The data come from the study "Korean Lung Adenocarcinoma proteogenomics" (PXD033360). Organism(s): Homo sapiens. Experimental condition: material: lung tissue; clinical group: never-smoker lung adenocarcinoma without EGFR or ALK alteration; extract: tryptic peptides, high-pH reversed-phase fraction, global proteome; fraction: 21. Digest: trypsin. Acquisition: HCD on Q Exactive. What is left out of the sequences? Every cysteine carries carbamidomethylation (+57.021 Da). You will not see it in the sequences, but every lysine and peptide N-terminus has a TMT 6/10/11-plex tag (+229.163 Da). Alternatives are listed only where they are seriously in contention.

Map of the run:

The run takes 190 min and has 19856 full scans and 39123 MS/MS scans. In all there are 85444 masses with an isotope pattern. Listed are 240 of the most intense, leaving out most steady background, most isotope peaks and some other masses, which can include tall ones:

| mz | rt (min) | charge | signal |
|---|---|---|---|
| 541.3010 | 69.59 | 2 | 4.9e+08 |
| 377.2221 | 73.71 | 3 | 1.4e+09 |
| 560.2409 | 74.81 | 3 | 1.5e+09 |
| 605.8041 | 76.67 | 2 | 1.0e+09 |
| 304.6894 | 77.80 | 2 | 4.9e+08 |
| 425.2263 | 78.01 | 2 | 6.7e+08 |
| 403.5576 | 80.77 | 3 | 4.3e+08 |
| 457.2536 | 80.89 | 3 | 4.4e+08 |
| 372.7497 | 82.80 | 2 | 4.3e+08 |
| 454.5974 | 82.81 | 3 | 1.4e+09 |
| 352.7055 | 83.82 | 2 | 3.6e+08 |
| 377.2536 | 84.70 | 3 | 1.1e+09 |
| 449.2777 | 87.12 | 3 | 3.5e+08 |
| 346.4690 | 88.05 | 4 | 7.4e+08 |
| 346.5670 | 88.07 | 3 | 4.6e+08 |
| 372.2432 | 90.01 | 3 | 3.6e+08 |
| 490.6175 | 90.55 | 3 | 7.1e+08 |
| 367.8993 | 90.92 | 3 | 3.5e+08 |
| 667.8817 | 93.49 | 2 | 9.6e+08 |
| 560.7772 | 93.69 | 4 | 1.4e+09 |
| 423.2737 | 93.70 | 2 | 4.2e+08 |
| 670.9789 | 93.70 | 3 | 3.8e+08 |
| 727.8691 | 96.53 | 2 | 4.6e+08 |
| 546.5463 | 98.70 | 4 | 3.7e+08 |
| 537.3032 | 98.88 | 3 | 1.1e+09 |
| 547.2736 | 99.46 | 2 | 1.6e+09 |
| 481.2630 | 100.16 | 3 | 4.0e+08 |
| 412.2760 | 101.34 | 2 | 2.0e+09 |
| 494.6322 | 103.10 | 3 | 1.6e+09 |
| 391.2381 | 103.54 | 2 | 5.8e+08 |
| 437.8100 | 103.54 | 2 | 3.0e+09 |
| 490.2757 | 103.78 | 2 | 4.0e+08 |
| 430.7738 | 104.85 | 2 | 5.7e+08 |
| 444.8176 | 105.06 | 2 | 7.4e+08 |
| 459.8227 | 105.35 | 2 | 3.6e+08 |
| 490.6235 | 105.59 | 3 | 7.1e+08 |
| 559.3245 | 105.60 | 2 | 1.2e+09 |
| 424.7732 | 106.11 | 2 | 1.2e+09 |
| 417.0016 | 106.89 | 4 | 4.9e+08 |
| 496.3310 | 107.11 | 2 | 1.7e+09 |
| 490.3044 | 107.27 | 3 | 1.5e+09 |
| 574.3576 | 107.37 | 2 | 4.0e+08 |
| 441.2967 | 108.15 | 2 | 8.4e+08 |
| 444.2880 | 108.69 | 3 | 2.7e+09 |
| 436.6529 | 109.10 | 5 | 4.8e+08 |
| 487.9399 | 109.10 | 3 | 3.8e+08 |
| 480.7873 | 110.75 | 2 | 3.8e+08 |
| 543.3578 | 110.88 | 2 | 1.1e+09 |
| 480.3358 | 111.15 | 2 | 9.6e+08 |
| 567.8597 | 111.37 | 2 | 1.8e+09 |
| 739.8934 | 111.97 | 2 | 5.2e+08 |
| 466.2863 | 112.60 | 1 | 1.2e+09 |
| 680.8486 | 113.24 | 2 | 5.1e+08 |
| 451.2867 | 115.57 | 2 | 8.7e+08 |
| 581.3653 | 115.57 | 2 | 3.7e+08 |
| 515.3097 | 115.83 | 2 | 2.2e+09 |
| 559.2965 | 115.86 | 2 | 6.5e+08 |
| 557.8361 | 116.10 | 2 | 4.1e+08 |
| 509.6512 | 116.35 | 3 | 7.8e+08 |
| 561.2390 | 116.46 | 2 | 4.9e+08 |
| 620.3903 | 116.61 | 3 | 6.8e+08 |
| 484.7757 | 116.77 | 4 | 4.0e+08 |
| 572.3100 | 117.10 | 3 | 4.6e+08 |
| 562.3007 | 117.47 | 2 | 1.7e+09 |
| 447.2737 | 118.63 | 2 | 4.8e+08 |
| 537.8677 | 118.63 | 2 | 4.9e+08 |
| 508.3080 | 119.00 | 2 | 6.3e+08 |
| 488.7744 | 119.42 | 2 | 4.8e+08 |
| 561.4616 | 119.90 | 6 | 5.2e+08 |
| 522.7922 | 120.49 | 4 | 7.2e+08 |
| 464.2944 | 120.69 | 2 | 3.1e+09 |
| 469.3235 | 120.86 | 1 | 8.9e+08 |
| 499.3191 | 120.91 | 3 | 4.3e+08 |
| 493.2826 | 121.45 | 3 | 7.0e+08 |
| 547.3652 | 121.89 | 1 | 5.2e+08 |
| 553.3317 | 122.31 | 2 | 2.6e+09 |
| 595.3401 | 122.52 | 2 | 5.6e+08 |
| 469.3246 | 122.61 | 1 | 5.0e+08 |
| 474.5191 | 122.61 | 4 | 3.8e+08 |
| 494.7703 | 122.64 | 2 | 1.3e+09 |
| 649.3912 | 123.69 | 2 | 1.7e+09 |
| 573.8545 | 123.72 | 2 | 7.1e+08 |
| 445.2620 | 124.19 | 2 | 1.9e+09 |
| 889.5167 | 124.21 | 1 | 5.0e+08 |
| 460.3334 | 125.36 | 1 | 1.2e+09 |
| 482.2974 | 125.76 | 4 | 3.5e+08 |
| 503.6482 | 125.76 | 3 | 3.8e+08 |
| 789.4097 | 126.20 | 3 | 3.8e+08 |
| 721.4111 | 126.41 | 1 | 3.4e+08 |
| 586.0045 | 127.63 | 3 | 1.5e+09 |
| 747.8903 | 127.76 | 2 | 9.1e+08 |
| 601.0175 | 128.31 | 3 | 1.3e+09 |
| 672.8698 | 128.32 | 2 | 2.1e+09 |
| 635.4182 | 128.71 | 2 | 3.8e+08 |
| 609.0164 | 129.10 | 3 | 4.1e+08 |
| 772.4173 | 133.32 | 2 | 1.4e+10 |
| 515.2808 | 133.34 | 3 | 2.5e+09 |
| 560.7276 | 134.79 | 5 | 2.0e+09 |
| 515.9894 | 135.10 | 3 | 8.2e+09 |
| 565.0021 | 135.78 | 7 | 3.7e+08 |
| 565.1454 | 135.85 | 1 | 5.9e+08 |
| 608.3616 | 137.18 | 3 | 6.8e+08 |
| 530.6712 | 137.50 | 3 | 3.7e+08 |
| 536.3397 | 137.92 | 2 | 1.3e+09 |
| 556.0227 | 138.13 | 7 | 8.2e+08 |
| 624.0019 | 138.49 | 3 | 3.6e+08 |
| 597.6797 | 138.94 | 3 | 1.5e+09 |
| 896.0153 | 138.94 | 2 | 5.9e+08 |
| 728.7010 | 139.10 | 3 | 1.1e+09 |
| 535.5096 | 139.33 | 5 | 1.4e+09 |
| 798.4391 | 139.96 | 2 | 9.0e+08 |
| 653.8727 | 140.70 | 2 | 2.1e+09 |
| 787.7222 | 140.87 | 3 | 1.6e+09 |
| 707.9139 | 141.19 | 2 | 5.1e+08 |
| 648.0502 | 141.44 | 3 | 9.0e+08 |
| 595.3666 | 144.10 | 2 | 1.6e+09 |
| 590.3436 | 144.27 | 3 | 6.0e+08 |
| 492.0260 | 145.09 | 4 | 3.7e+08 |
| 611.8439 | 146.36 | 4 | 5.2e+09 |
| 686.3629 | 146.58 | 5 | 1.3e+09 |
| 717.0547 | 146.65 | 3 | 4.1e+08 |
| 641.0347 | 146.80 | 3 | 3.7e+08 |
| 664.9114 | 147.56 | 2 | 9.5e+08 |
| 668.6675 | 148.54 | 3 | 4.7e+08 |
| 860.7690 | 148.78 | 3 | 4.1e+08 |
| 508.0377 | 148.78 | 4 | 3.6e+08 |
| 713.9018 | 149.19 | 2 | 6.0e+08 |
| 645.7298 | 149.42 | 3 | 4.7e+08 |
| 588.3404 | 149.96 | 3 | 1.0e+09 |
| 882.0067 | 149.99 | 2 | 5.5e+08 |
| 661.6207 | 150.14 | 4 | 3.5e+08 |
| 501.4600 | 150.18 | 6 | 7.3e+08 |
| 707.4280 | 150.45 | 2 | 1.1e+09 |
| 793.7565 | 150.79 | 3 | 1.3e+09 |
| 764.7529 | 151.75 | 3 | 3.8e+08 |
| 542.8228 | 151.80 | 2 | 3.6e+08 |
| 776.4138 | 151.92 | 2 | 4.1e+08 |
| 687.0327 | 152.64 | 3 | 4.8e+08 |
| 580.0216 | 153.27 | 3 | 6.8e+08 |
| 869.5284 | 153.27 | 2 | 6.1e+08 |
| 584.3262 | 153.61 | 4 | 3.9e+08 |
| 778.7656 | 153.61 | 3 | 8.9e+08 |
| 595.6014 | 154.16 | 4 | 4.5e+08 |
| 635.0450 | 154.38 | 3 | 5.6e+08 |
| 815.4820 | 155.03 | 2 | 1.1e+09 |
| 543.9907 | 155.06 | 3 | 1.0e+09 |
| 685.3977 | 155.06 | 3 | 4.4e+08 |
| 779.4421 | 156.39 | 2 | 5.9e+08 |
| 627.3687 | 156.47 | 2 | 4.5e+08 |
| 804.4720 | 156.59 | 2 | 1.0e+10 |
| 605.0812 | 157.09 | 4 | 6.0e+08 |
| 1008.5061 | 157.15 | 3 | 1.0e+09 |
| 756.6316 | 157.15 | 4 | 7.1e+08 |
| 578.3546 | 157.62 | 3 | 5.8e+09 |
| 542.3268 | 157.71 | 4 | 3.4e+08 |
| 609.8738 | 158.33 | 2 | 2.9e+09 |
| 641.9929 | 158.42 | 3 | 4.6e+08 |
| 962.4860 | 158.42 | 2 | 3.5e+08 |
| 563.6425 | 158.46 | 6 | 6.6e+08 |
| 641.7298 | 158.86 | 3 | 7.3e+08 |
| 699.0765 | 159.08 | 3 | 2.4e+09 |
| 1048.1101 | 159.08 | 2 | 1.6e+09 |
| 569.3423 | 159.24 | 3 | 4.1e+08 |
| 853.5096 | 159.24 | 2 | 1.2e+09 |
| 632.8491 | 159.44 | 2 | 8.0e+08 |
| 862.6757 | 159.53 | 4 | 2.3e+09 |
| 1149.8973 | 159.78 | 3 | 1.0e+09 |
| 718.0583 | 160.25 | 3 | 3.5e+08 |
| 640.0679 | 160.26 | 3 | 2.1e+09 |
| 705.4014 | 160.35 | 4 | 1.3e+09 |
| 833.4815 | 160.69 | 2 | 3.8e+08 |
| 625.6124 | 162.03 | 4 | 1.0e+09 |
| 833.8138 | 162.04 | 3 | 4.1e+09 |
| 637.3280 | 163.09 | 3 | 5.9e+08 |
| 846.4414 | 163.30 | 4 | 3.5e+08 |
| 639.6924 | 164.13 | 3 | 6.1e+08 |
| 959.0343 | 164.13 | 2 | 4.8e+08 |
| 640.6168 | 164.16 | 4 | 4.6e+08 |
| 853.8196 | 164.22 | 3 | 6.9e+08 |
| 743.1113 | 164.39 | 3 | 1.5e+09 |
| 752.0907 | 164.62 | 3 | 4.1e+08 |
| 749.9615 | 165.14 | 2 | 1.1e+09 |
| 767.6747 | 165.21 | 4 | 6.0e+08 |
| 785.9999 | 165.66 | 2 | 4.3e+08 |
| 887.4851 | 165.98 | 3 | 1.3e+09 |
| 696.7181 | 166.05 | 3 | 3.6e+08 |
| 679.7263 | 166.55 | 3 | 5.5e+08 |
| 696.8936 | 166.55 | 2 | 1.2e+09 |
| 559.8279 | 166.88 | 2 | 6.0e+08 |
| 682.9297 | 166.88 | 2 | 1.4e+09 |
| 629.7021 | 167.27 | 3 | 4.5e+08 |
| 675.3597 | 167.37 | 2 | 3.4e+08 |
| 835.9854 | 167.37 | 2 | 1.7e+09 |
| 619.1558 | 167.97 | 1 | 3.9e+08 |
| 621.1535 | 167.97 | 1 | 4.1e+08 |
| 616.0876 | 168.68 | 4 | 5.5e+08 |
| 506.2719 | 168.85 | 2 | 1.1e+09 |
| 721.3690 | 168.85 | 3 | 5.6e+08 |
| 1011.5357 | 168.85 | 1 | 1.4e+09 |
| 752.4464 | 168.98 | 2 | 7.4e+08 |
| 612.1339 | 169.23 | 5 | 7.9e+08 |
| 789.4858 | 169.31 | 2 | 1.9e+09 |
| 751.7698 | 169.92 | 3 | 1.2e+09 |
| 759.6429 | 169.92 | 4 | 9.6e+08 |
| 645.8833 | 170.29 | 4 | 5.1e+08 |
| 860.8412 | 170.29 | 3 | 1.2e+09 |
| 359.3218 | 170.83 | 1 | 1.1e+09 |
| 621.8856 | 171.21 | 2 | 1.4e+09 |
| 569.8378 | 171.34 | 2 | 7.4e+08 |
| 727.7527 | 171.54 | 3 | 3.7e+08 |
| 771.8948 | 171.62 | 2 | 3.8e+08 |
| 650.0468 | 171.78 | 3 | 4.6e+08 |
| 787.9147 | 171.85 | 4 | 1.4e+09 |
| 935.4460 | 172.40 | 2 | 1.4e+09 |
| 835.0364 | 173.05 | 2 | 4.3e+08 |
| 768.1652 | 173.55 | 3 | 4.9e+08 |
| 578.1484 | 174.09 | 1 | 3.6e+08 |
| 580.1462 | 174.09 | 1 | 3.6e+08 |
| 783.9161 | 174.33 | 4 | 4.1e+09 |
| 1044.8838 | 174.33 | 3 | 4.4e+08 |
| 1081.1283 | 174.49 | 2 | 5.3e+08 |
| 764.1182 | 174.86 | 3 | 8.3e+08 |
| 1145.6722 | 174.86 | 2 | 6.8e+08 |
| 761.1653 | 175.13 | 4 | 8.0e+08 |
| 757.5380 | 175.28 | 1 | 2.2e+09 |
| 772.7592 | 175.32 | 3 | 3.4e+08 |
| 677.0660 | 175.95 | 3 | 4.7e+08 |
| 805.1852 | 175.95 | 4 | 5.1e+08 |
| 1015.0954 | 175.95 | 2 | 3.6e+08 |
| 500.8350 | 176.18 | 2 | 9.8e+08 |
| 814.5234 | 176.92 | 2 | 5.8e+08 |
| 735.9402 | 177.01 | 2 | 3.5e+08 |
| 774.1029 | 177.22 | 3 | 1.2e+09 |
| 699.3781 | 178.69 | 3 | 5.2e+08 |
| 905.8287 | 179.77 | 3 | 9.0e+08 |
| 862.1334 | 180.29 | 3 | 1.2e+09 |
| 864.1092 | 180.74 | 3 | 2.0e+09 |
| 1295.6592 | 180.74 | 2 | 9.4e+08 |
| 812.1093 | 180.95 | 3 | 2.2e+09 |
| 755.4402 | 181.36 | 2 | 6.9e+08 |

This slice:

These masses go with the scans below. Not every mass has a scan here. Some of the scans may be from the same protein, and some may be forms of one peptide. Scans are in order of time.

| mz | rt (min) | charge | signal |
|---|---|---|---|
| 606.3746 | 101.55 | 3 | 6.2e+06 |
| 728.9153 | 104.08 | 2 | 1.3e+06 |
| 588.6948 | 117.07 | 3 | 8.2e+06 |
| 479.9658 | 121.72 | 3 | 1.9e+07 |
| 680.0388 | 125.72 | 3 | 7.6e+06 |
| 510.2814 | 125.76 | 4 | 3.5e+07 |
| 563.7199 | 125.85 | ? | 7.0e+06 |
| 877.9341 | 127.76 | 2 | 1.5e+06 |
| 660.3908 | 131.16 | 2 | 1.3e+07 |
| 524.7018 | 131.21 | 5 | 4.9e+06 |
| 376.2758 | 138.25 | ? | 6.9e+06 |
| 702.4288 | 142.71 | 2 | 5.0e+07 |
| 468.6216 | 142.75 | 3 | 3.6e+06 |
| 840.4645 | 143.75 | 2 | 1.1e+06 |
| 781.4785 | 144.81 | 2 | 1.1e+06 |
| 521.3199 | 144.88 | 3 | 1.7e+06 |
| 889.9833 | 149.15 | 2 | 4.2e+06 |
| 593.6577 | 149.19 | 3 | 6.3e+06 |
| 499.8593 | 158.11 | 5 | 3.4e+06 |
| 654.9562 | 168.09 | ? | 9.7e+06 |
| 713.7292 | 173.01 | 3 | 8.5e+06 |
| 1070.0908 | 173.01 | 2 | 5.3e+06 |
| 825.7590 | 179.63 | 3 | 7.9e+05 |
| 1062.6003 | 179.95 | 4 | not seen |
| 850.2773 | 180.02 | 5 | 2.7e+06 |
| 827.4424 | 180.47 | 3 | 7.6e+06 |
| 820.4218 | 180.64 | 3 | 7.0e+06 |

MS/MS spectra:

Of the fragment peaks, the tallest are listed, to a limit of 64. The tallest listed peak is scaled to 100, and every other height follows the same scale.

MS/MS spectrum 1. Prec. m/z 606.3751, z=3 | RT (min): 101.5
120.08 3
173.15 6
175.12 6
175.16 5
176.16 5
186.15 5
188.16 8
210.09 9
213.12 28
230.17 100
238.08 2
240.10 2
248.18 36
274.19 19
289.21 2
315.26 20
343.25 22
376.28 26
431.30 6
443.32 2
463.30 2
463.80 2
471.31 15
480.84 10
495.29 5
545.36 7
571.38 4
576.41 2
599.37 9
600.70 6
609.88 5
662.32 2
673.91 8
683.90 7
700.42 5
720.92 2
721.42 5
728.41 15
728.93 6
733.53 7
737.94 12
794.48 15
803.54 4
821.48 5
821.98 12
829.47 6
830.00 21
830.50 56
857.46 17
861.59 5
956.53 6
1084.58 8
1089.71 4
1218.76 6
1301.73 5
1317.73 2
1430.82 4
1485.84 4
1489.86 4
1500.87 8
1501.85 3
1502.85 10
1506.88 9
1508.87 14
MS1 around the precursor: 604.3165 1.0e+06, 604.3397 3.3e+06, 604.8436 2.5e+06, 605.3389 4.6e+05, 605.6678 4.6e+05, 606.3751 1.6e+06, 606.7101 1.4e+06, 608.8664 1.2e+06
Marked peaks:
376.28: y1 +K
733.53: y2 +K
861.59: y3 +Q
431.30: y3^2
480.84: y4^2 +V
1089.71: y5 +E
545.36: y5^2
1218.76: y6 +E
609.88: y6^2
673.91: y7^2 +Q
737.94: y8^2 +Q
343.25: b1 +L
471.31: b2 +Q
599.37: b3 +Q
728.41: b4 +E
857.46: b5 +E
956.53: b6 +V
1084.58: b7 +Q
721.42: b8^2 +K
728.93: y8-H2O^2
315.26: a1
443.32: a2
571.38: a3
700.42: a4
829.47: a5
600.70: parent-NH3^3
230.17: whole tag
Best hit: LQQEEVQKK
How sure: very high, 99%
Alternative assignments: nothing close
Source protein: Kinectin (KTN1, Q86UP2)

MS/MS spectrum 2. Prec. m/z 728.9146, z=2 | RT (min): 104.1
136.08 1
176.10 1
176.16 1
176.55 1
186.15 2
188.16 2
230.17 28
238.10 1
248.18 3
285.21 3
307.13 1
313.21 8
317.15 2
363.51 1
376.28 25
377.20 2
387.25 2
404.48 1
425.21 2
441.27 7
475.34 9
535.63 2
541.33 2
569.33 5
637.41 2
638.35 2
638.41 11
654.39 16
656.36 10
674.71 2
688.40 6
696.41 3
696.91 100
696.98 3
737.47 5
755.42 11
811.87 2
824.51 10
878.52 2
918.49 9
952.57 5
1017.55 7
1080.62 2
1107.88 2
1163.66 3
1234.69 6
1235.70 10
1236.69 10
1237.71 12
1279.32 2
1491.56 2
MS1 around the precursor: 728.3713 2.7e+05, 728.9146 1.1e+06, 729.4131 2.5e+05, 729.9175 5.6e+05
Marked peaks:
376.28: y1 +K
475.34: y2 +V
638.41: y3 +Y
737.47: y4 +V
824.51: y5 +S
952.57: y6 +Q
1080.62: y7 +Q
377.20: b1 +M[+15.9949]
441.27: b2-CH4SO
569.33: b3-CH4SO
656.36: b4-CH4SO
755.42: b5-CH4SO
918.49: b6-CH4SO
1017.55: b7-CH4SO
696.91: parent-CH4SO^2
136.08: immonium Y
230.17: whole tag
Best hit: M[+15.9949]QQSVYVK
How sure: very high, 99%
Alternative assignments: nothing close
Source protein: Kinectin (KTN1, Q86UP2)

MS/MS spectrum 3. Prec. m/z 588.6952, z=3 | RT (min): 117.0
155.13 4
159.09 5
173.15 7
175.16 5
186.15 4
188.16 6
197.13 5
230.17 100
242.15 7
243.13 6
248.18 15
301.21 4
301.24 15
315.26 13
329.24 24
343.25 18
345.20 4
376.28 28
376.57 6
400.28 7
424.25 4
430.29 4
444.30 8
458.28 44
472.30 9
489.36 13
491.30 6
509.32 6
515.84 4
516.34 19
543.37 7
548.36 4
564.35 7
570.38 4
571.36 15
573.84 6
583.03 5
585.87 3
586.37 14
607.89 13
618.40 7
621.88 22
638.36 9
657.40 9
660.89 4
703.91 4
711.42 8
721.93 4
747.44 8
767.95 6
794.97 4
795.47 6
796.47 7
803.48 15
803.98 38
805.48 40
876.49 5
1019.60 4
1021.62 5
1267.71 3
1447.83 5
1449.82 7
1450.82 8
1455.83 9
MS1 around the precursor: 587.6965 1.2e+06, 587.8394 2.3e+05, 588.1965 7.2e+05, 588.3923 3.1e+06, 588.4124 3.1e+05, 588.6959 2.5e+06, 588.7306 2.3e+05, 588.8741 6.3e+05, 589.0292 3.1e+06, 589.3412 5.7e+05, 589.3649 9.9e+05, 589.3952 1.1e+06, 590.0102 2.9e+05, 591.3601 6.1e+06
Marked peaks:
376.28: y1 +K
489.36: y2 +L
618.40: y3 +E
747.44: y4 +E
876.49: y5 +E
660.89: y7^2 +SK
711.42: y8^2 +T
343.25: b1 +L
444.30: b2 +T
509.32: b5^2 +SKE
573.84: b6^2 +E
638.36: b7^2 +E
315.26: a1
583.03: parent-NH3^3
230.17: whole tag
Best hit: LTSKEEELK
How sure: very high, 99%
Alternative assignments: nothing close
Source protein: Kinectin (KTN1, Q86UP2)

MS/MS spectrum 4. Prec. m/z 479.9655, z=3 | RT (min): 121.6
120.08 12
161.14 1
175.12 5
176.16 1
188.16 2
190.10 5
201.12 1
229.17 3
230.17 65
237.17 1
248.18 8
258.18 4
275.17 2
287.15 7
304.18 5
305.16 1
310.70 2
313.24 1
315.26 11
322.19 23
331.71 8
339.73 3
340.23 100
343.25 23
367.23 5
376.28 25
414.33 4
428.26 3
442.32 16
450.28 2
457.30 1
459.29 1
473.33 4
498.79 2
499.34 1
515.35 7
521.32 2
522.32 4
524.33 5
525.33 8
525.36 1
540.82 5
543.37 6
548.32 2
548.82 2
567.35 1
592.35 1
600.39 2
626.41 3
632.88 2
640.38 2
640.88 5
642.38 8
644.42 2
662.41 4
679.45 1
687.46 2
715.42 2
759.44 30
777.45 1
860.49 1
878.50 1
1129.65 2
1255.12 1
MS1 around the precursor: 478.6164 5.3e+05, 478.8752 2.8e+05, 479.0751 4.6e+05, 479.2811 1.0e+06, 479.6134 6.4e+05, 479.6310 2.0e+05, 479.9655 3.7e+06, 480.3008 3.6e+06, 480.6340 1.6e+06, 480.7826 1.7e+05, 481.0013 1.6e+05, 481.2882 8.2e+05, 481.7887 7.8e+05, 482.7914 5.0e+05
Marked peaks:
376.28: y1 +K
679.45: y3 +FR
340.23: y3^2
498.79: y6^2 +TTD
548.32: y7^2 +V
343.25: b1 +I
442.32: b2 +V
543.37: b3 +T
644.42: b4 +T
759.44: b5 +D
515.35: y2-NH3
258.18: y2-NH3^2
662.41: y3-NH3
331.71: y3-NH3^2
777.45: y4-NH3
878.50: y5-NH3
525.36: b3-H2O
626.41: b4-H2O
315.26: a1
414.33: a2
201.12: internal VT
304.18: internal FR
120.08: immonium F
230.17: whole tag
548.82: y7^2 iso1
Best hit: IVTTDFRK
How sure: very high, 99%
Alternative assignments: nothing close
Source protein: Lysosomal Pro-X carboxypeptidase (PRCP, P42785)

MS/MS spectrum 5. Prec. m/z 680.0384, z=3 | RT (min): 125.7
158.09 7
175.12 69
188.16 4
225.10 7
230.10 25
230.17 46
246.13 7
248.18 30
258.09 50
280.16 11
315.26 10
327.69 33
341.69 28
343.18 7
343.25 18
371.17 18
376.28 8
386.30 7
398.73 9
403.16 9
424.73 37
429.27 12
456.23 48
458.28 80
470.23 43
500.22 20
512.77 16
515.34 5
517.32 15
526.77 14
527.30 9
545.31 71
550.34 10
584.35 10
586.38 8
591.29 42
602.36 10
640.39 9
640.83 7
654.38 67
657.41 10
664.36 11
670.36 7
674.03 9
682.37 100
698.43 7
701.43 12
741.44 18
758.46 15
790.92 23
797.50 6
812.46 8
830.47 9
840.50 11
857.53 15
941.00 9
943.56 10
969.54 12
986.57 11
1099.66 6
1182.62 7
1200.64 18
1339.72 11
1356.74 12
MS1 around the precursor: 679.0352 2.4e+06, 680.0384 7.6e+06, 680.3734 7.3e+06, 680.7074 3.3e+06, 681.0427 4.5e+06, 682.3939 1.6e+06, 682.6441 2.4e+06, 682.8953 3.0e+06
Marked peaks:
175.12: y1 +R
515.34: y4 +ALR
586.38: y5 +A
657.41: y6 +A
758.46: y7 +T
857.53: y8 +V
429.27: y8^2
986.57: y9 +E
1099.66: y10 +L
550.34: y10^2
1356.74: y12 +PC
790.92: y14^2 +SH
343.25: b1 +L
458.28: b2 +D
545.31: b3 +S
682.37: b4 +H
341.69: b4^2
470.23: b6^2 +PC
526.77: b7^2 +L
591.29: b8^2 +E
640.83: b9^2 +V
158.09: y1-NH3
640.39: y6-NH3
741.44: y7-NH3
840.50: y8-NH3
969.54: y9-NH3
1339.72: y12-NH3
670.36: y12-NH3^2
527.30: b3-H2O
664.36: b4-H2O
315.26: a1
517.32: a3
654.38: a4
674.03: parent-H2O^3
225.10: internal SH
230.10: internal PC-CO
258.09: internal PC
371.17: internal PCL
403.16: internal CLE
500.22: internal PCLE
230.17: whole tag
Best hit: LDSHPCLEVTAAALRR
How sure: very high, 99%
Alternative assignments: nothing close
Source protein: Aminopeptidase B (RNPEP, Q9H4A4)

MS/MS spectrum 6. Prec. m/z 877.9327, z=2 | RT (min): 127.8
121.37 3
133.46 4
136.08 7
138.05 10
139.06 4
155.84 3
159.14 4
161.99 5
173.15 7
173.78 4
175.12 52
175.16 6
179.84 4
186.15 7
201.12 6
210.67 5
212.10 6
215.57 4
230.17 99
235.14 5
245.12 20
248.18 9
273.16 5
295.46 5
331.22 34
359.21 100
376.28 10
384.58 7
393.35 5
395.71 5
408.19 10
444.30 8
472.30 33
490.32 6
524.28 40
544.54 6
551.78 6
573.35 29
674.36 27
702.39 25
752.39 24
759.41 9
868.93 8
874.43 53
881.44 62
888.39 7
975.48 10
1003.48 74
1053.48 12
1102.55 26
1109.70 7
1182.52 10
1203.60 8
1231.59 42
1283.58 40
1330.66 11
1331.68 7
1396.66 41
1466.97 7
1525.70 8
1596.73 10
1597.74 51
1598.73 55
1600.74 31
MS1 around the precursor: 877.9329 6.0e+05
Marked peaks:
175.12: y1 +R
524.28: y4 +VYS
752.39: y6 +VE
881.44: y7 +E
1053.48: y9 +GD
1182.52: y10 +E
1283.58: y11 +T
1396.66: y12 +I
359.21: b1 +E
472.30: b2 +I
573.35: b3 +T
702.39: b4 +E
759.41: b5 +G
874.43: b6 +D
1003.48: b7 +E
1102.55: b8 +V
1231.59: b9 +E
1330.66: b10 +V
245.12: y2-NH3
408.19: y3-NH3
331.22: a1
444.30: a2
975.48: a7
1203.60: a9
868.93: parent-H2O^2
136.08: immonium Y
230.17: whole tag
Best hit: EITEGDEVEVYSR
How sure: very high, 99%
Alternative assignments: nothing close
Source protein: RNA-binding protein FXR2 (FXR2, P51116)

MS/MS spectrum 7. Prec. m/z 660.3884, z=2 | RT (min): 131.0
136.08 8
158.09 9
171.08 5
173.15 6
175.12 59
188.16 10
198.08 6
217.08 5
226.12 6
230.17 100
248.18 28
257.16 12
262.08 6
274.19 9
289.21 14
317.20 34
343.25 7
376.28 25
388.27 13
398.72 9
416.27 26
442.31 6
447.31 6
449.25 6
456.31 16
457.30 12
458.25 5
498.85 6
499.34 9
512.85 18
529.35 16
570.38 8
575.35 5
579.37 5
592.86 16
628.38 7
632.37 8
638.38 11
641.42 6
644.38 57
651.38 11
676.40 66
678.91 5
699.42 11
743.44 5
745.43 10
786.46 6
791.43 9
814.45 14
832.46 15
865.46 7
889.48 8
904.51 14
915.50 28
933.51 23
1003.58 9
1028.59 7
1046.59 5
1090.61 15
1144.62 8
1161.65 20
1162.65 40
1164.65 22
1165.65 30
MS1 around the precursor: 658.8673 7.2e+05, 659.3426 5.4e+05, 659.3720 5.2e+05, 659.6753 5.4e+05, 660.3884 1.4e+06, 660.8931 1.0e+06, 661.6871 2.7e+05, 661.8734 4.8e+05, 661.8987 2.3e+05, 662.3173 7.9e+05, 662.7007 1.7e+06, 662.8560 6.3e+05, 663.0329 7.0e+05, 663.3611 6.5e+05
Marked peaks:
175.12: y1 +R
274.19: y2 +V
575.35: y5 +STI
676.40: y6 +T
791.43: y7 +D
904.51: y8 +I
1003.58: y9 +V
317.20: b1 +S
416.27: b2 +V
529.35: b3 +I
644.38: b4 +D
745.43: b5 +T
832.46: b6 +S
933.51: b7 +T
1046.59: b8 +I
158.09: y1-NH3
257.16: y2-NH3
814.45: b6-H2O
915.50: b7-H2O
1028.59: b8-H2O
289.21: a1
388.27: a2
651.38: parent-H2O^2
217.08: internal DT
230.17: whole tag
Best hit: SVIDTSTIVR
How sure: very high, 99%
Alternative assignments: nothing close
Source protein: Striatin (STRN, O43815)

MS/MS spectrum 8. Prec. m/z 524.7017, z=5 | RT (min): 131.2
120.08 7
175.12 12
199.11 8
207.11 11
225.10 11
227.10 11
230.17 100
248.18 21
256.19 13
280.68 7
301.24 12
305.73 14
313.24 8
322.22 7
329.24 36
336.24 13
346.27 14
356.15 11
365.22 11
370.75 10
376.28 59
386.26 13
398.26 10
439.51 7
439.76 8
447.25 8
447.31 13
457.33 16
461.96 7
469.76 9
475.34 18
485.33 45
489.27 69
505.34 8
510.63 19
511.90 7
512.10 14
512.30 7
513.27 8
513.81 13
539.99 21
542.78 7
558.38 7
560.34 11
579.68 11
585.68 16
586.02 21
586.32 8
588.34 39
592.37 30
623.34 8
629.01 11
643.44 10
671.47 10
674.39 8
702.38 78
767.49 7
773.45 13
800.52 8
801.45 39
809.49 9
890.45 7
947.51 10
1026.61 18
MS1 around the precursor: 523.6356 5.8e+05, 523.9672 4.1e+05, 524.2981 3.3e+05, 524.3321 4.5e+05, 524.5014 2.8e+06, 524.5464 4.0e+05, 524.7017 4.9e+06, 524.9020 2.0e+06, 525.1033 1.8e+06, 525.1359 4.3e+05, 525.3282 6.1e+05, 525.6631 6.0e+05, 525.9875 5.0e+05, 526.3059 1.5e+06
Marked peaks:
376.28: y1 +K
475.34: y2 +V
329.24: b1 +V
489.27: b2 +C
588.34: b3 +V
702.38: b4 +N
801.45: b5 +V
469.76: b6^2 +H
513.27: b7^2 +S
510.63: b9^3 +FK
629.01: b12^3 +PEE
457.33: y2-H2O
558.38: y3-CH4SO
671.47: y4-CH4SO
1026.61: y7-CH4SO
301.24: a1
560.34: a3
674.39: a4
773.45: a5
511.90: parent-CH4SO^5
356.15: internal PEE
592.37: internal SFK
120.08: immonium F
230.17: whole tag
512.10: parent-CH4SO^5 iso1
512.30: parent-CH4SO^5 iso2
Best hit: VCVNVHSFKPEELM[+15.9949]VK
How sure: high, 90%
Alternative assignments: nothing close
Source protein: Heat shock protein beta-8 (HSPB8, Q9UJY1)

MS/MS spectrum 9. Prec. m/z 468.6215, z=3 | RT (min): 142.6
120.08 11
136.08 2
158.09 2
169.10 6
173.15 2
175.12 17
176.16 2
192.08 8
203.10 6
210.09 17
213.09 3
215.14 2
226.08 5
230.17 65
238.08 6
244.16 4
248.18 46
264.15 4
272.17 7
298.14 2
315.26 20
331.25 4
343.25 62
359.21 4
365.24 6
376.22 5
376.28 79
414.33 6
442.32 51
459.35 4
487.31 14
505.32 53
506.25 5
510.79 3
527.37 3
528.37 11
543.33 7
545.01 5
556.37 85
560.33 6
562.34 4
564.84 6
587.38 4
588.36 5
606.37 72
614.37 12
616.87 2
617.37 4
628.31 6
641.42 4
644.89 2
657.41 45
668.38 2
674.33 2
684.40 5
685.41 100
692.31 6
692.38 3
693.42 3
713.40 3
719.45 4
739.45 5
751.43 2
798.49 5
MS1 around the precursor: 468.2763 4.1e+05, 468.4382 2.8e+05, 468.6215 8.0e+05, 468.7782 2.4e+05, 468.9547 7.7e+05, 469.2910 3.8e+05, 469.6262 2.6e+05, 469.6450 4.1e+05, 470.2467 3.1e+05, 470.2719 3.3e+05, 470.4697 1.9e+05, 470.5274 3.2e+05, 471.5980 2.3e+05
Marked peaks:
376.28: y1 +K
505.32: y2 +E
606.37: y3 +T
719.45: y4 +L
343.25: b1 +L
442.32: b2 +V
556.37: b3 +N
685.41: b4 +E
798.49: b5 +L
487.31: y2-H2O
244.16: y2-H2O^2
588.36: y3-H2O
668.38: b4-NH3
315.26: a1
414.33: a2
528.37: a3
657.41: a4
215.14: internal LT
230.17: whole tag
Best hit: LVNELTEK
How sure: very high, 99%
Alternative assignments: nothing close
Source protein: Kinectin (KTN1, Q86UP2)

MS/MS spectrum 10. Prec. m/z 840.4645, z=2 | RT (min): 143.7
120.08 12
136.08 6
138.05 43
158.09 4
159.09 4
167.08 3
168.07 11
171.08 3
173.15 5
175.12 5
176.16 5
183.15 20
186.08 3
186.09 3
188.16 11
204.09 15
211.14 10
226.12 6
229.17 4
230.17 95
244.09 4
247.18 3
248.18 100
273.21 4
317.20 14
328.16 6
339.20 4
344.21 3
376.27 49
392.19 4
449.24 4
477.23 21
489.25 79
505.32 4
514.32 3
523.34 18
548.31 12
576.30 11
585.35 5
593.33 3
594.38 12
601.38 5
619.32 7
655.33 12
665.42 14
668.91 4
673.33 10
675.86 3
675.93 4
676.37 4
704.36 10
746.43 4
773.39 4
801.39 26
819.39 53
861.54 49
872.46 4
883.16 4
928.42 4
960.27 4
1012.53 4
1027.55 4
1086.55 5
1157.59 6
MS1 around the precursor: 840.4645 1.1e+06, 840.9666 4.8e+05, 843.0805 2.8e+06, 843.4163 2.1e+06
Marked peaks:
376.27: y1 +K
523.34: y2 +F
594.38: y3 +A
665.42: y4 +A
861.54: y6 +PV
317.20: b1 +S
477.23: b2 +C
576.30: b3 +V
704.36: b4 +Q
819.39: b5 +D
1086.55: b8 +PVA
1157.59: b9 +A
449.24: a2
548.31: a3
676.37: a4
339.20: internal PVAA
120.08: immonium F
230.17: whole tag
Best hit: SCVQDPVAAFK
How sure: very high, 99%
Alternative assignments: nothing close
Source protein: Protein TANC1 (TANC1, Q9C0D5)

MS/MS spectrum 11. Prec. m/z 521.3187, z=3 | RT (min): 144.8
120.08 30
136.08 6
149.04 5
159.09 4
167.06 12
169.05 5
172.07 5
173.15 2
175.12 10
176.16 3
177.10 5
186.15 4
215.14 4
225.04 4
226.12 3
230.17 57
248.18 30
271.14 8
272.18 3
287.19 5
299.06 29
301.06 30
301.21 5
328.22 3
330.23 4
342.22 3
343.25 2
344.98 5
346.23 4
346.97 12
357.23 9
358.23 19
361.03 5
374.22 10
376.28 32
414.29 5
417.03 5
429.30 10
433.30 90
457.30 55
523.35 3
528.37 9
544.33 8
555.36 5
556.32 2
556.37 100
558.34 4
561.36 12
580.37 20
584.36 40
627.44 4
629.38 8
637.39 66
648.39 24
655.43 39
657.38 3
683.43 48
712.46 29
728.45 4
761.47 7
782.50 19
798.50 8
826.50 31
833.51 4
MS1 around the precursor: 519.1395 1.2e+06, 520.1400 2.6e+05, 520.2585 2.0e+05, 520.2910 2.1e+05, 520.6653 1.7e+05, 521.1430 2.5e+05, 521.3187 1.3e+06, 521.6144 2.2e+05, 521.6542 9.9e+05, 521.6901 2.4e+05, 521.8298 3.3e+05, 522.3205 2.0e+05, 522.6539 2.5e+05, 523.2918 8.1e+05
Marked peaks:
376.28: y1 +K
433.30: y2 +G
580.37: y3 +F
637.39: y4 +G
287.19: b1 +G
358.23: b2 +A
457.30: b3 +V
556.37: b4 +V
655.43: b5 +V
712.46: b6 +G
826.50: b7 +N
330.23: a2
429.30: a3
528.37: a4
627.44: a5
798.50: a7
172.07: internal GN
271.14: internal VGN
120.08: immonium F
230.17: whole tag
Best hit: GAVVVGNVGFGK
How sure: very high, 99%
Alternative assignments: nothing close
Source protein: Protein TANC1 (TANC1, Q9C0D5)

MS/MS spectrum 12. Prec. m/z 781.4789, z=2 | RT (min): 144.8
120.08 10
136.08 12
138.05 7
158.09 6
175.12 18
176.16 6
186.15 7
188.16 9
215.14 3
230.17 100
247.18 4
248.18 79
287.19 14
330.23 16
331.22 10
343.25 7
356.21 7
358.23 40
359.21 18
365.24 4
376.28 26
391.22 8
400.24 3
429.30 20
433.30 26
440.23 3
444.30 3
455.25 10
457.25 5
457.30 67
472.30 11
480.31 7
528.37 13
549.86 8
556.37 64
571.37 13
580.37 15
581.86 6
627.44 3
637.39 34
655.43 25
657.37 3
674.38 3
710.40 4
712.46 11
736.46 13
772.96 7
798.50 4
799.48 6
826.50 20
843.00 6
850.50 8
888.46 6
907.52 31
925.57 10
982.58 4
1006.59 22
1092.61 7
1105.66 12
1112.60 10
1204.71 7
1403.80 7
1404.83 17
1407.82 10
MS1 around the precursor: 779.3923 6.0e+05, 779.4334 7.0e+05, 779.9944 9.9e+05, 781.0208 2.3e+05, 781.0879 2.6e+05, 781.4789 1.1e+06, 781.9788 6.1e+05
The same neutral mass as scan 11, at another charge and at about the same time. Recurring here: scan 11's b4, b5, b6, b7, y1, y2, y3 and y4.
Marked peaks:
376.28: y1 +K
433.30: y2 +G
580.37: y3 +F
637.39: y4 +G
736.46: y5 +V
850.50: y6 +N
907.52: y7 +G
1006.59: y8 +V
1105.66: y9 +V
287.19: b1 +G
358.23: b2 +A
457.30: b3 +V
556.37: b4 +V
655.43: b5 +V
712.46: b6 +G
826.50: b7 +N
925.57: b8 +V
982.58: b9 +G
330.23: a2
429.30: a3
528.37: a4
627.44: a5
798.50: a7
772.96: parent-NH3^2
120.08: immonium F
230.17: whole tag
Best hit: GAVVVGNVGFGK
How sure: very high, 99%
Alternative assignments: nothing close
Source protein: Protein TANC1 (TANC1, Q9C0D5)

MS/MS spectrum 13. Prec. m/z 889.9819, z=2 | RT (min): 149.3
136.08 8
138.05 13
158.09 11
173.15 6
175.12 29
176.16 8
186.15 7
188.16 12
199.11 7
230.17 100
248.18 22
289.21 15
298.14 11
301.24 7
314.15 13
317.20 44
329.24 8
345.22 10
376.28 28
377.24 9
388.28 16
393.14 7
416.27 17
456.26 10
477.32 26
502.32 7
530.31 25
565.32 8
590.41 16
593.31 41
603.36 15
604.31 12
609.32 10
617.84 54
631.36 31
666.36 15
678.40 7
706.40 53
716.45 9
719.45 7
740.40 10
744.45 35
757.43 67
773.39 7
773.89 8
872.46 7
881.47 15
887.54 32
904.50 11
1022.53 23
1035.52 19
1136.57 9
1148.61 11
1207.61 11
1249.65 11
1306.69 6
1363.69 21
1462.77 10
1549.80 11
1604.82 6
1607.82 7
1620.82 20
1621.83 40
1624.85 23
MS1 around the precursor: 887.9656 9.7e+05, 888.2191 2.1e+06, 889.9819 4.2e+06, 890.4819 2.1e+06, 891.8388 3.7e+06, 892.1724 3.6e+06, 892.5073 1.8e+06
Marked peaks:
175.12: y1 +R
345.22: y3 +GL
757.43: y7
872.46: y8 +D
1035.52: y9 +Y
1148.61: y10 +I
1249.65: y11 +T
1363.69: y12 +N
1462.77: y13 +V
317.20: b1 +S
416.27: b2 +V
530.31: b3 +N
631.36: b4 +T
744.45: b5 +I
1022.53: b7 +YD
1136.57: b8 +N
1207.61: b9 +A
1306.69: b10 +V
158.09: y1-NH3
456.26: y4-NH3
740.40: y7-NH3
289.21: a1
388.28: a2
502.32: a3
603.36: a4
716.45: a5
881.47: parent-NH3^2
393.14: internal YDN
136.08: immonium Y
230.17: whole tag
Best hit: SVNTIYDNAVQGLR
How sure: very high, 99%
Alternative assignments: nothing close
Source protein: Leucine-rich repeat-containing protein 59 (LRRC59, Q96AG4)

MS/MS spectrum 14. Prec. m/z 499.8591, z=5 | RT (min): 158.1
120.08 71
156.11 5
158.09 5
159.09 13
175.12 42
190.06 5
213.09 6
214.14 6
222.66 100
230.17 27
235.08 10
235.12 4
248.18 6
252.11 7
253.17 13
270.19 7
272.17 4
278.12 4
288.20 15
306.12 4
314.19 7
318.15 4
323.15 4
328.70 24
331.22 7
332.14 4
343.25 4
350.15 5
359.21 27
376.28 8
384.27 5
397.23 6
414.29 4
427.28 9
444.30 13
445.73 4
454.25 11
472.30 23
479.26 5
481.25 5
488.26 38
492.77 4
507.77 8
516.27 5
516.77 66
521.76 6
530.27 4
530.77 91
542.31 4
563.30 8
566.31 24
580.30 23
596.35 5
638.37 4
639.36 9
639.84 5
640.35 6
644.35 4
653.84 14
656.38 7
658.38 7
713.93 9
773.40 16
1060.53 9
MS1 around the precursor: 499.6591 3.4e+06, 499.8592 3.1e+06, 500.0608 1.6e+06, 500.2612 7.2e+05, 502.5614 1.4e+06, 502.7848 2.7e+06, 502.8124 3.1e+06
Marked peaks:
175.12: y1 +R
331.22: y2 +R
444.30: y3 +L
222.66: y3^2
656.38: y5 +PD
328.70: y5^2
397.23: y6^2 +H
454.25: y7^2 +N
563.30: y9^2 +FA
359.21: b1 +E
472.30: b2 +I
658.38: b3 +W
773.40: b4 +D
158.09: y1-NH3
314.19: y2-NH3
427.28: y3-NH3
214.14: y3-NH3^2
542.31: y4-NH3
638.37: y5-H2O
639.36: y5-NH3
445.73: y7-NH3^2
481.25: y8-NH3^2
1060.53: b7-CH4SO
213.09: internal PD
235.12: internal HP
252.11: internal NH
270.19: internal LR
323.15: internal ANH
350.15: internal HPD
120.08: immonium F
159.09: immonium W
230.17: whole tag
Best hit: EIWDM[+15.9949]FGVFFANHPDLRR
How sure: high, 90%
Alternative assignments: nothing close
Source protein: NADH dehydrogenase [ubiquinone] iron-sulfur protein 3, mitochondrial (NDUFS3, O75489)

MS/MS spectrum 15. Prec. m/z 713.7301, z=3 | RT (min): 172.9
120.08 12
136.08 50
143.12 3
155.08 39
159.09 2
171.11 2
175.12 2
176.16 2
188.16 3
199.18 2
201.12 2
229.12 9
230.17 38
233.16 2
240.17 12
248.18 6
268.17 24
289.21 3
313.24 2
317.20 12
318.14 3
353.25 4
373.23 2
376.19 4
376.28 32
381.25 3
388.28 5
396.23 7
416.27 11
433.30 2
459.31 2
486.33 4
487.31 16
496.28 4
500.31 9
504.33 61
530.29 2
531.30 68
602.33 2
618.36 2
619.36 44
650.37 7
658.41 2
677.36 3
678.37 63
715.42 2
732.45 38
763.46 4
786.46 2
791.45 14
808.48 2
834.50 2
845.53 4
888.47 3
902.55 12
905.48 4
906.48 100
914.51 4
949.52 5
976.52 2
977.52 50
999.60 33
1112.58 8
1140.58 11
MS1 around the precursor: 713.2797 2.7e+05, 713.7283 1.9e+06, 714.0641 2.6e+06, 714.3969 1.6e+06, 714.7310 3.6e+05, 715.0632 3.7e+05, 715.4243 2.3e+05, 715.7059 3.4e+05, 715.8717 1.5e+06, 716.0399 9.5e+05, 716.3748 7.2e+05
Marked peaks:
376.28: y1 +K
504.33: y2 +Q
619.36: y3 +D
732.45: y4 +L
845.53: y5 +I
902.55: y6 +G
999.60: y7 +P
500.31: y7^2
317.20: b1 +S
416.27: b2 +V
531.30: b3 +D
678.37: b4 +F
791.45: b5 +L
906.48: b6 +D
977.52: b7 +A
1140.58: b8 +Y
486.33: y2-H2O
487.31: y2-NH3
602.33: y3-NH3
715.42: y4-NH3
888.47: b6-H2O
289.21: a1
388.28: a2
650.37: a4
763.46: a5
949.52: a7
1112.58: a8
143.12: internal GI-CO
155.08: internal PG
171.11: internal GI
201.12: internal LD-CO
229.12: internal LD
268.17: internal PGI
318.14: internal YPG
376.19: internal DFL
381.25: internal PGIL
496.28: internal PGILD
120.08: immonium F
136.08: immonium Y
230.17: whole tag
Best hit: SVDFLDAYPGILDQK
How sure: very high, 99%
Alternative assignments: nothing close
Source protein: Peroxisomal acyl-coenzyme A oxidase 3 (ACOX3, O15254)

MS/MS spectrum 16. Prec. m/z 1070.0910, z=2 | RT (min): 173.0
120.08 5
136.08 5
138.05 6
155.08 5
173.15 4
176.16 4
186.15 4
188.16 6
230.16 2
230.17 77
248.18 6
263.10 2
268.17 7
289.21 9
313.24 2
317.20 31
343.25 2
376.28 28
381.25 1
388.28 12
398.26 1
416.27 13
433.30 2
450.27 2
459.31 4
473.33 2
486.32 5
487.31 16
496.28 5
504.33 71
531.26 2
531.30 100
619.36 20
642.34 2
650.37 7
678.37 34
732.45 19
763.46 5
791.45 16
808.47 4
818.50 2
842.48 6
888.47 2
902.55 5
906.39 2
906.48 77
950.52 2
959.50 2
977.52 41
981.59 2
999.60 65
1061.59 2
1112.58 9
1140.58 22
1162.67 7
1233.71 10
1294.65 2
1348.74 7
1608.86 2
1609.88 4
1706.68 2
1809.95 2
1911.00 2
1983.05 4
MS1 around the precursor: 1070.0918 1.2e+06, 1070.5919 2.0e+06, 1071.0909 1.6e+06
The same neutral mass as scan 15, in a different charge state and at about the same time. The peaks in common include scan 15's b7, b8, y1, y2, y3, y4, y6 and y7.
Marked peaks:
376.28: y1 +K
504.33: y2 +Q
619.36: y3 +D
732.45: y4 +L
902.55: y6 +GI
999.60: y7 +P
1162.67: y8 +Y
1233.71: y9 +A
1348.74: y10 +D
317.20: b1 +S
416.27: b2 +V
531.30: b3 +D
678.37: b4 +F
791.45: b5 +L
906.48: b6 +D
977.52: b7 +A
1140.58: b8 +Y
1294.65: b10 +PG
486.32: y2-H2O
487.31: y2-NH3
981.59: y7-H2O
398.26: b2-H2O
888.47: b6-H2O
959.50: b7-H2O
289.21: a1
388.28: a2
650.37: a4
763.46: a5
1112.58: a8
1061.59: parent-NH3^2
155.08: internal PG
263.10: internal DF
268.17: internal PGI
381.25: internal PGIL
496.28: internal PGILD
120.08: immonium F
136.08: immonium Y
230.17: whole tag
Best hit: SVDFLDAYPGILDQK
How sure: very high, 99%
Alternative assignments: nothing close
Source protein: Peroxisomal acyl-coenzyme A oxidase 3 (ACOX3, O15254)

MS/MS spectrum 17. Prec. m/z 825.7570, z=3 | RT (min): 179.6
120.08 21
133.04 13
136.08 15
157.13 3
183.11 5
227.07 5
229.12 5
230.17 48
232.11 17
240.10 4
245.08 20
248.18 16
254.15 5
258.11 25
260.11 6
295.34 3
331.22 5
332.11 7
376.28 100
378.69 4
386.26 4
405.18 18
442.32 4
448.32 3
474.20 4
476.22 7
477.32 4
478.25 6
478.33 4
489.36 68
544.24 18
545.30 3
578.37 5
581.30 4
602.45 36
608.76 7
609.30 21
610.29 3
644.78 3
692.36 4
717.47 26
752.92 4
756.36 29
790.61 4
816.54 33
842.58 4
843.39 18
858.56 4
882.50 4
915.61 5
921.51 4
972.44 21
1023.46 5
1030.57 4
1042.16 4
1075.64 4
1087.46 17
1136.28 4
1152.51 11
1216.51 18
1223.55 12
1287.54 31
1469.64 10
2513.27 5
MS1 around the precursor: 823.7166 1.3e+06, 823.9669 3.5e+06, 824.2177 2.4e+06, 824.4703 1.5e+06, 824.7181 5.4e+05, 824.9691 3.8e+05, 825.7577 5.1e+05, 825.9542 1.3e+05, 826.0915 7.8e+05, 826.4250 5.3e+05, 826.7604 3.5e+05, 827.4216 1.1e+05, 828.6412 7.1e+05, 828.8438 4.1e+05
Marked peaks:
376.28: y1 +K
489.36: y2 +L
602.45: y3 +L
717.47: y4 +D
816.54: y5 +V
915.61: y6 +V
1075.64: y7 +C
331.22: b1 +T
478.25: b2 +M[+15.9949]
609.30: b3 +M
756.36: b4 +F
843.39: b5 +S
972.44: b6 +E
1087.46: b7 +D
1216.51: b8 +E
1287.54: b9 +A
545.30: b3-CH4SO
692.36: b4-CH4SO
1023.46: b7-CH4SO
1152.51: b8-CH4SO
1223.55: b9-CH4SO
581.30: a3
227.07: internal ED-H2O
229.12: internal DL
232.11: internal CV-CO
245.08: internal ED
260.11: internal CV
332.11: internal SED
474.20: internal EALC
120.08: immonium F
133.04: immonium C(cam)
230.17: whole tag
Best hit: TM[+15.9949]MFSEDEALCVVDLLK
How sure: high, 95%
Alternative assignments: nothing close
Source protein: Kinectin (KTN1, Q86UP2)

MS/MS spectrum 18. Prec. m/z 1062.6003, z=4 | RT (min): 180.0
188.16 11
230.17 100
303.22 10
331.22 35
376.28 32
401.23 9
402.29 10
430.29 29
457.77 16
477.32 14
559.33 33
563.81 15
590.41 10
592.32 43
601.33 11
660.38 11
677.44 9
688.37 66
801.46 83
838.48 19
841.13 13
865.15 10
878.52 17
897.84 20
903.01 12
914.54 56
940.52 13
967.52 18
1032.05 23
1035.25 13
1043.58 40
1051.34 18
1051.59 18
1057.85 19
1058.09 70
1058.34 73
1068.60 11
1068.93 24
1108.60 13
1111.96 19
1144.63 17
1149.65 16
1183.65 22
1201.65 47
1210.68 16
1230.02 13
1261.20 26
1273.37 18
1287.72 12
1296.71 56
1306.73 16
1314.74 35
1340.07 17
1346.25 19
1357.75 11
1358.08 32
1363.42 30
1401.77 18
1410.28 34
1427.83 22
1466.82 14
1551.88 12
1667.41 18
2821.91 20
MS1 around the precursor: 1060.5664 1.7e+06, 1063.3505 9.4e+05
Marked peaks:
376.28: y1 +K
477.32: y2 +T
590.41: y3 +L
677.44: y4 +S
878.52: y6 +NS
1108.60: y8 +TE
838.48: y13^2
903.01: y14^2 +E
967.52: y15^2 +E
1032.05: y16^2 +E
1210.68: y17^2 +K
1261.20: y18^2 +T
841.13: y18^3
1296.71: y19^2 +A
1346.25: y20^2 +V
897.84: y20^3
1410.28: y21^2 +Q
940.52: y21^3
1466.82: y22^2 +I
1551.88: y24^2 +GL
1068.60: y25^3 +T
1230.02: y29^3
331.22: b1 +T
430.29: b2 +V
559.33: b3 +E
688.37: b4 +E
801.46: b5 +L
914.54: b6 +L
1043.58: b7 +E
1144.63: b8 +T
1201.65: b9 +G
1314.74: b10 +L
1427.83: b11 +I
1287.72: y19-H2O^2
1401.77: y21-NH3^2
1183.65: b9-H2O
303.22: a1
402.29: a2
660.38: a4
1057.85: parent-H2O^4
1058.09: parent-NH3^4
230.17: whole tag
1058.34: parent-NH3^4 iso1
1068.93: y25^3 iso1
Best hit: TVEELLETGLIQVATKEEELNAIRTENSSLTK at M+1
How sure: very high, 99%
Alternative assignments: nothing close
Source protein: Kinectin (KTN1, Q86UP2)

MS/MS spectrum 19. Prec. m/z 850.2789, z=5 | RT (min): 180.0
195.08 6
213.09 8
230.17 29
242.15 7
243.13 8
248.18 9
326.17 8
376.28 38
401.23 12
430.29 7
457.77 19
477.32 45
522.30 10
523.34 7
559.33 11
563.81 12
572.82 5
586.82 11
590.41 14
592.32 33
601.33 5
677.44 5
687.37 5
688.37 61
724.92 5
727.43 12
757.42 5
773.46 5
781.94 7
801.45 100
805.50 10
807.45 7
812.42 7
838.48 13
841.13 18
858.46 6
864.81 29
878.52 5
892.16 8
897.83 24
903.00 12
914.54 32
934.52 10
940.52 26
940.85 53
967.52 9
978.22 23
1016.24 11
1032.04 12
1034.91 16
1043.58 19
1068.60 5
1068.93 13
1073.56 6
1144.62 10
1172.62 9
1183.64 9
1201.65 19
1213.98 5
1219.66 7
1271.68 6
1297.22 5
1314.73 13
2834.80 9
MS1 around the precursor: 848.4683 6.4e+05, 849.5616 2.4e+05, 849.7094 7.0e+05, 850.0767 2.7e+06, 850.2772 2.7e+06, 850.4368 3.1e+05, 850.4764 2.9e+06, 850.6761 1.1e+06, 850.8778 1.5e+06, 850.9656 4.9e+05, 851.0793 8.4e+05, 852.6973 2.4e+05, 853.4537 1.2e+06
Marked peaks:
376.28: y1 +K
477.32: y2 +T
590.41: y3 +L
677.44: y4 +S
878.52: y6 +NS
724.92: y11^2
781.94: y12^2 +N
838.48: y13^2 +L
903.00: y14^2 +E
967.52: y15^2 +E
1032.04: y16^2 +E
807.45: y17^3 +K
841.13: y18^3 +T
864.81: y19^3 +A
897.83: y20^3 +V
940.52: y21^3 +Q
978.22: y22^3 +I
1034.91: y24^3 +GL
1068.60: y25^3 +T
430.29: b2 +TV
559.33: b3 +E
688.37: b4 +E
801.45: b5 +L
914.54: b6 +L
1043.58: b7 +E
1144.62: b8 +T
1201.65: b9 +G
1314.73: b10 +L
1219.66: b29^3
1183.64: b9-H2O
773.46: a5
242.15: internal IQ
243.13: internal EL
230.17: whole tag
940.85: y21^3 iso1
1068.93: y25^3 iso1
Best hit: TVEELLETGLIQVATKEEELNAIRTENSSLTK at M+1
How sure: very high, 98%
Alternative assignments: nothing close
Source protein: Kinectin (KTN1, Q86UP2)

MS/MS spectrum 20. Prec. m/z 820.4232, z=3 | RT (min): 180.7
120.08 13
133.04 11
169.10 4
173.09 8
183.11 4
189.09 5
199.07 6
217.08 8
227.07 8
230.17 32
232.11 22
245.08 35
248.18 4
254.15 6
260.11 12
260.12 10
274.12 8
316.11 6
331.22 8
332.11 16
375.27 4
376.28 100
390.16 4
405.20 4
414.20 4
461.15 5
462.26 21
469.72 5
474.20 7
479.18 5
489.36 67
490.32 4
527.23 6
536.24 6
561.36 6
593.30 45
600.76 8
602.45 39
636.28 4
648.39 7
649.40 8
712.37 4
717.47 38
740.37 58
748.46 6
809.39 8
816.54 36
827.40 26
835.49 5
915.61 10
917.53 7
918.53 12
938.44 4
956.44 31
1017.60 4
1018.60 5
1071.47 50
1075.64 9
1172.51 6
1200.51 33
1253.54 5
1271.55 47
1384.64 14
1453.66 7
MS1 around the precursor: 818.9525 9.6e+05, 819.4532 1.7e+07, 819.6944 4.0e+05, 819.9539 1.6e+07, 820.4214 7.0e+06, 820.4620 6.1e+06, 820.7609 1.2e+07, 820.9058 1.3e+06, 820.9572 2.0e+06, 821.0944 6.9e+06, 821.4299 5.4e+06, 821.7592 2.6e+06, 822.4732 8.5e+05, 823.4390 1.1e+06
Compared with scan 17, the neutral mass is about 16.00 Da lighter. The peaks in common include scan 17's b1, y1, y2, y3, y4, y5, y6 and y7. Moved by the same mass: scan 17's b2 to 462.26, b3 to 593.30, b4 to 740.37, b5 to 827.40, b6 to 956.44.
Marked peaks:
376.28: y1 +K
489.36: y2 +L
602.45: y3 +L
717.47: y4 +D
816.54: y5 +V
915.61: y6 +V
1075.64: y7 +C
331.22: b1 +T
462.26: b2 +M
593.30: b3 +M
740.37: b4 +F
827.40: b5 +S
956.44: b6 +E
1071.47: b7 +D
1200.51: b8 +E
1271.55: b9 +A
1384.64: b10 +L
809.39: b5-H2O
938.44: b6-H2O
1253.54: b9-H2O
712.37: a4
1172.51: a8
189.09: internal SE-CO
199.07: internal SE-H2O
217.08: internal SE
227.07: internal ED-H2O
232.11: internal CV-CO
245.08: internal ED
260.11: internal CV
274.12: internal LC
316.11: internal DEA
332.11: internal SED
461.15: internal SEDE
474.20: internal EALC
479.18: internal FSED
120.08: immonium F
133.04: immonium C(cam)
230.17: whole tag
Best hit: TMMFSEDEALCVVDLLK
How sure: very high, 99%
Alternative assignments: nothing close
Source protein: Kinectin (KTN1, Q86UP2)

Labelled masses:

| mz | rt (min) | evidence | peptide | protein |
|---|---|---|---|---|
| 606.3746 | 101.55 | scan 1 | LQQEEVQKK | KTN1 |
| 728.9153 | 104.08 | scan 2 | M[+15.9949]QQSVYVK | KTN1 |
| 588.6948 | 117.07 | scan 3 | LTSKEEELK | KTN1 |
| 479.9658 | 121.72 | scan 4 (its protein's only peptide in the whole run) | IVTTDFRK | PRCP (rests on one peptide) |
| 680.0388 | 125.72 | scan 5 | LDSHPCLEVTAAALRR | RNPEP |
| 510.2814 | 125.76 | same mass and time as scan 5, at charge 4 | LDSHPCLEVTAAALRR | RNPEP |
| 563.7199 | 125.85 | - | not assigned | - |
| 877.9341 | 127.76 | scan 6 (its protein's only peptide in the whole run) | EITEGDEVEVYSR | FXR2 (rests on one peptide) |
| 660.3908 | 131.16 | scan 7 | SVIDTSTIVR | STRN |
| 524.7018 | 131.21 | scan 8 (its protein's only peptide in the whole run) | VCVNVHSFKPEELM[+15.9949]VK | HSPB8 (rests on one peptide) |
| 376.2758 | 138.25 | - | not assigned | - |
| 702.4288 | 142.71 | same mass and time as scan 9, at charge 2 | LVNELTEK | KTN1 |
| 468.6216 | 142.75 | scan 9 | LVNELTEK | KTN1 |
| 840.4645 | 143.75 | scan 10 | SCVQDPVAAFK | TANC1 |
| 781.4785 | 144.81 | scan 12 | GAVVVGNVGFGK | TANC1 |
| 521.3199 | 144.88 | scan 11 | GAVVVGNVGFGK | TANC1 |
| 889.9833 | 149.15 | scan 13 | SVNTIYDNAVQGLR | LRRC59 |
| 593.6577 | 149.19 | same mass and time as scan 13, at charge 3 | SVNTIYDNAVQGLR | LRRC59 |
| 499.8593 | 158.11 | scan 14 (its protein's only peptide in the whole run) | EIWDM[+15.9949]FGVFFANHPDLRR | NDUFS3 (rests on one peptide) |
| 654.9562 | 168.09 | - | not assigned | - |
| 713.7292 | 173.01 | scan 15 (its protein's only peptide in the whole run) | SVDFLDAYPGILDQK | ACOX3 (rests on one peptide) |
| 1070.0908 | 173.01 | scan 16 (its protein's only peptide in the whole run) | SVDFLDAYPGILDQK | ACOX3 (rests on one peptide) |
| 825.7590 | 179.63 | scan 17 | TM[+15.9949]MFSEDEALCVVDLLK | KTN1 |
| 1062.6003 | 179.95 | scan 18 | TVEELLETGLIQVATKEEELNAIRTENSSLTK at M+1 | KTN1 |
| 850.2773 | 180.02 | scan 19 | TVEELLETGLIQVATKEEELNAIRTENSSLTK at M+1 | KTN1 |
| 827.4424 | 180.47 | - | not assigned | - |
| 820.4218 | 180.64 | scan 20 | TMMFSEDEALCVVDLLK | KTN1 |

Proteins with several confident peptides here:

- Scans 1, 2, 3, 9, 17, 18, 19 and 20: 6 peptides of Kinectin (KTN1, Q86UP2). These scans cover residues 293-309, 458-465, 469-477, 630-638, 671-678 and 746-777 of its 1357 residues.
- Scans 10, 11 and 12: 2 peptides of Protein TANC1 (TANC1, Q9C0D5). These scans cover residues 409-420 and 556-566 of its 1861 residues.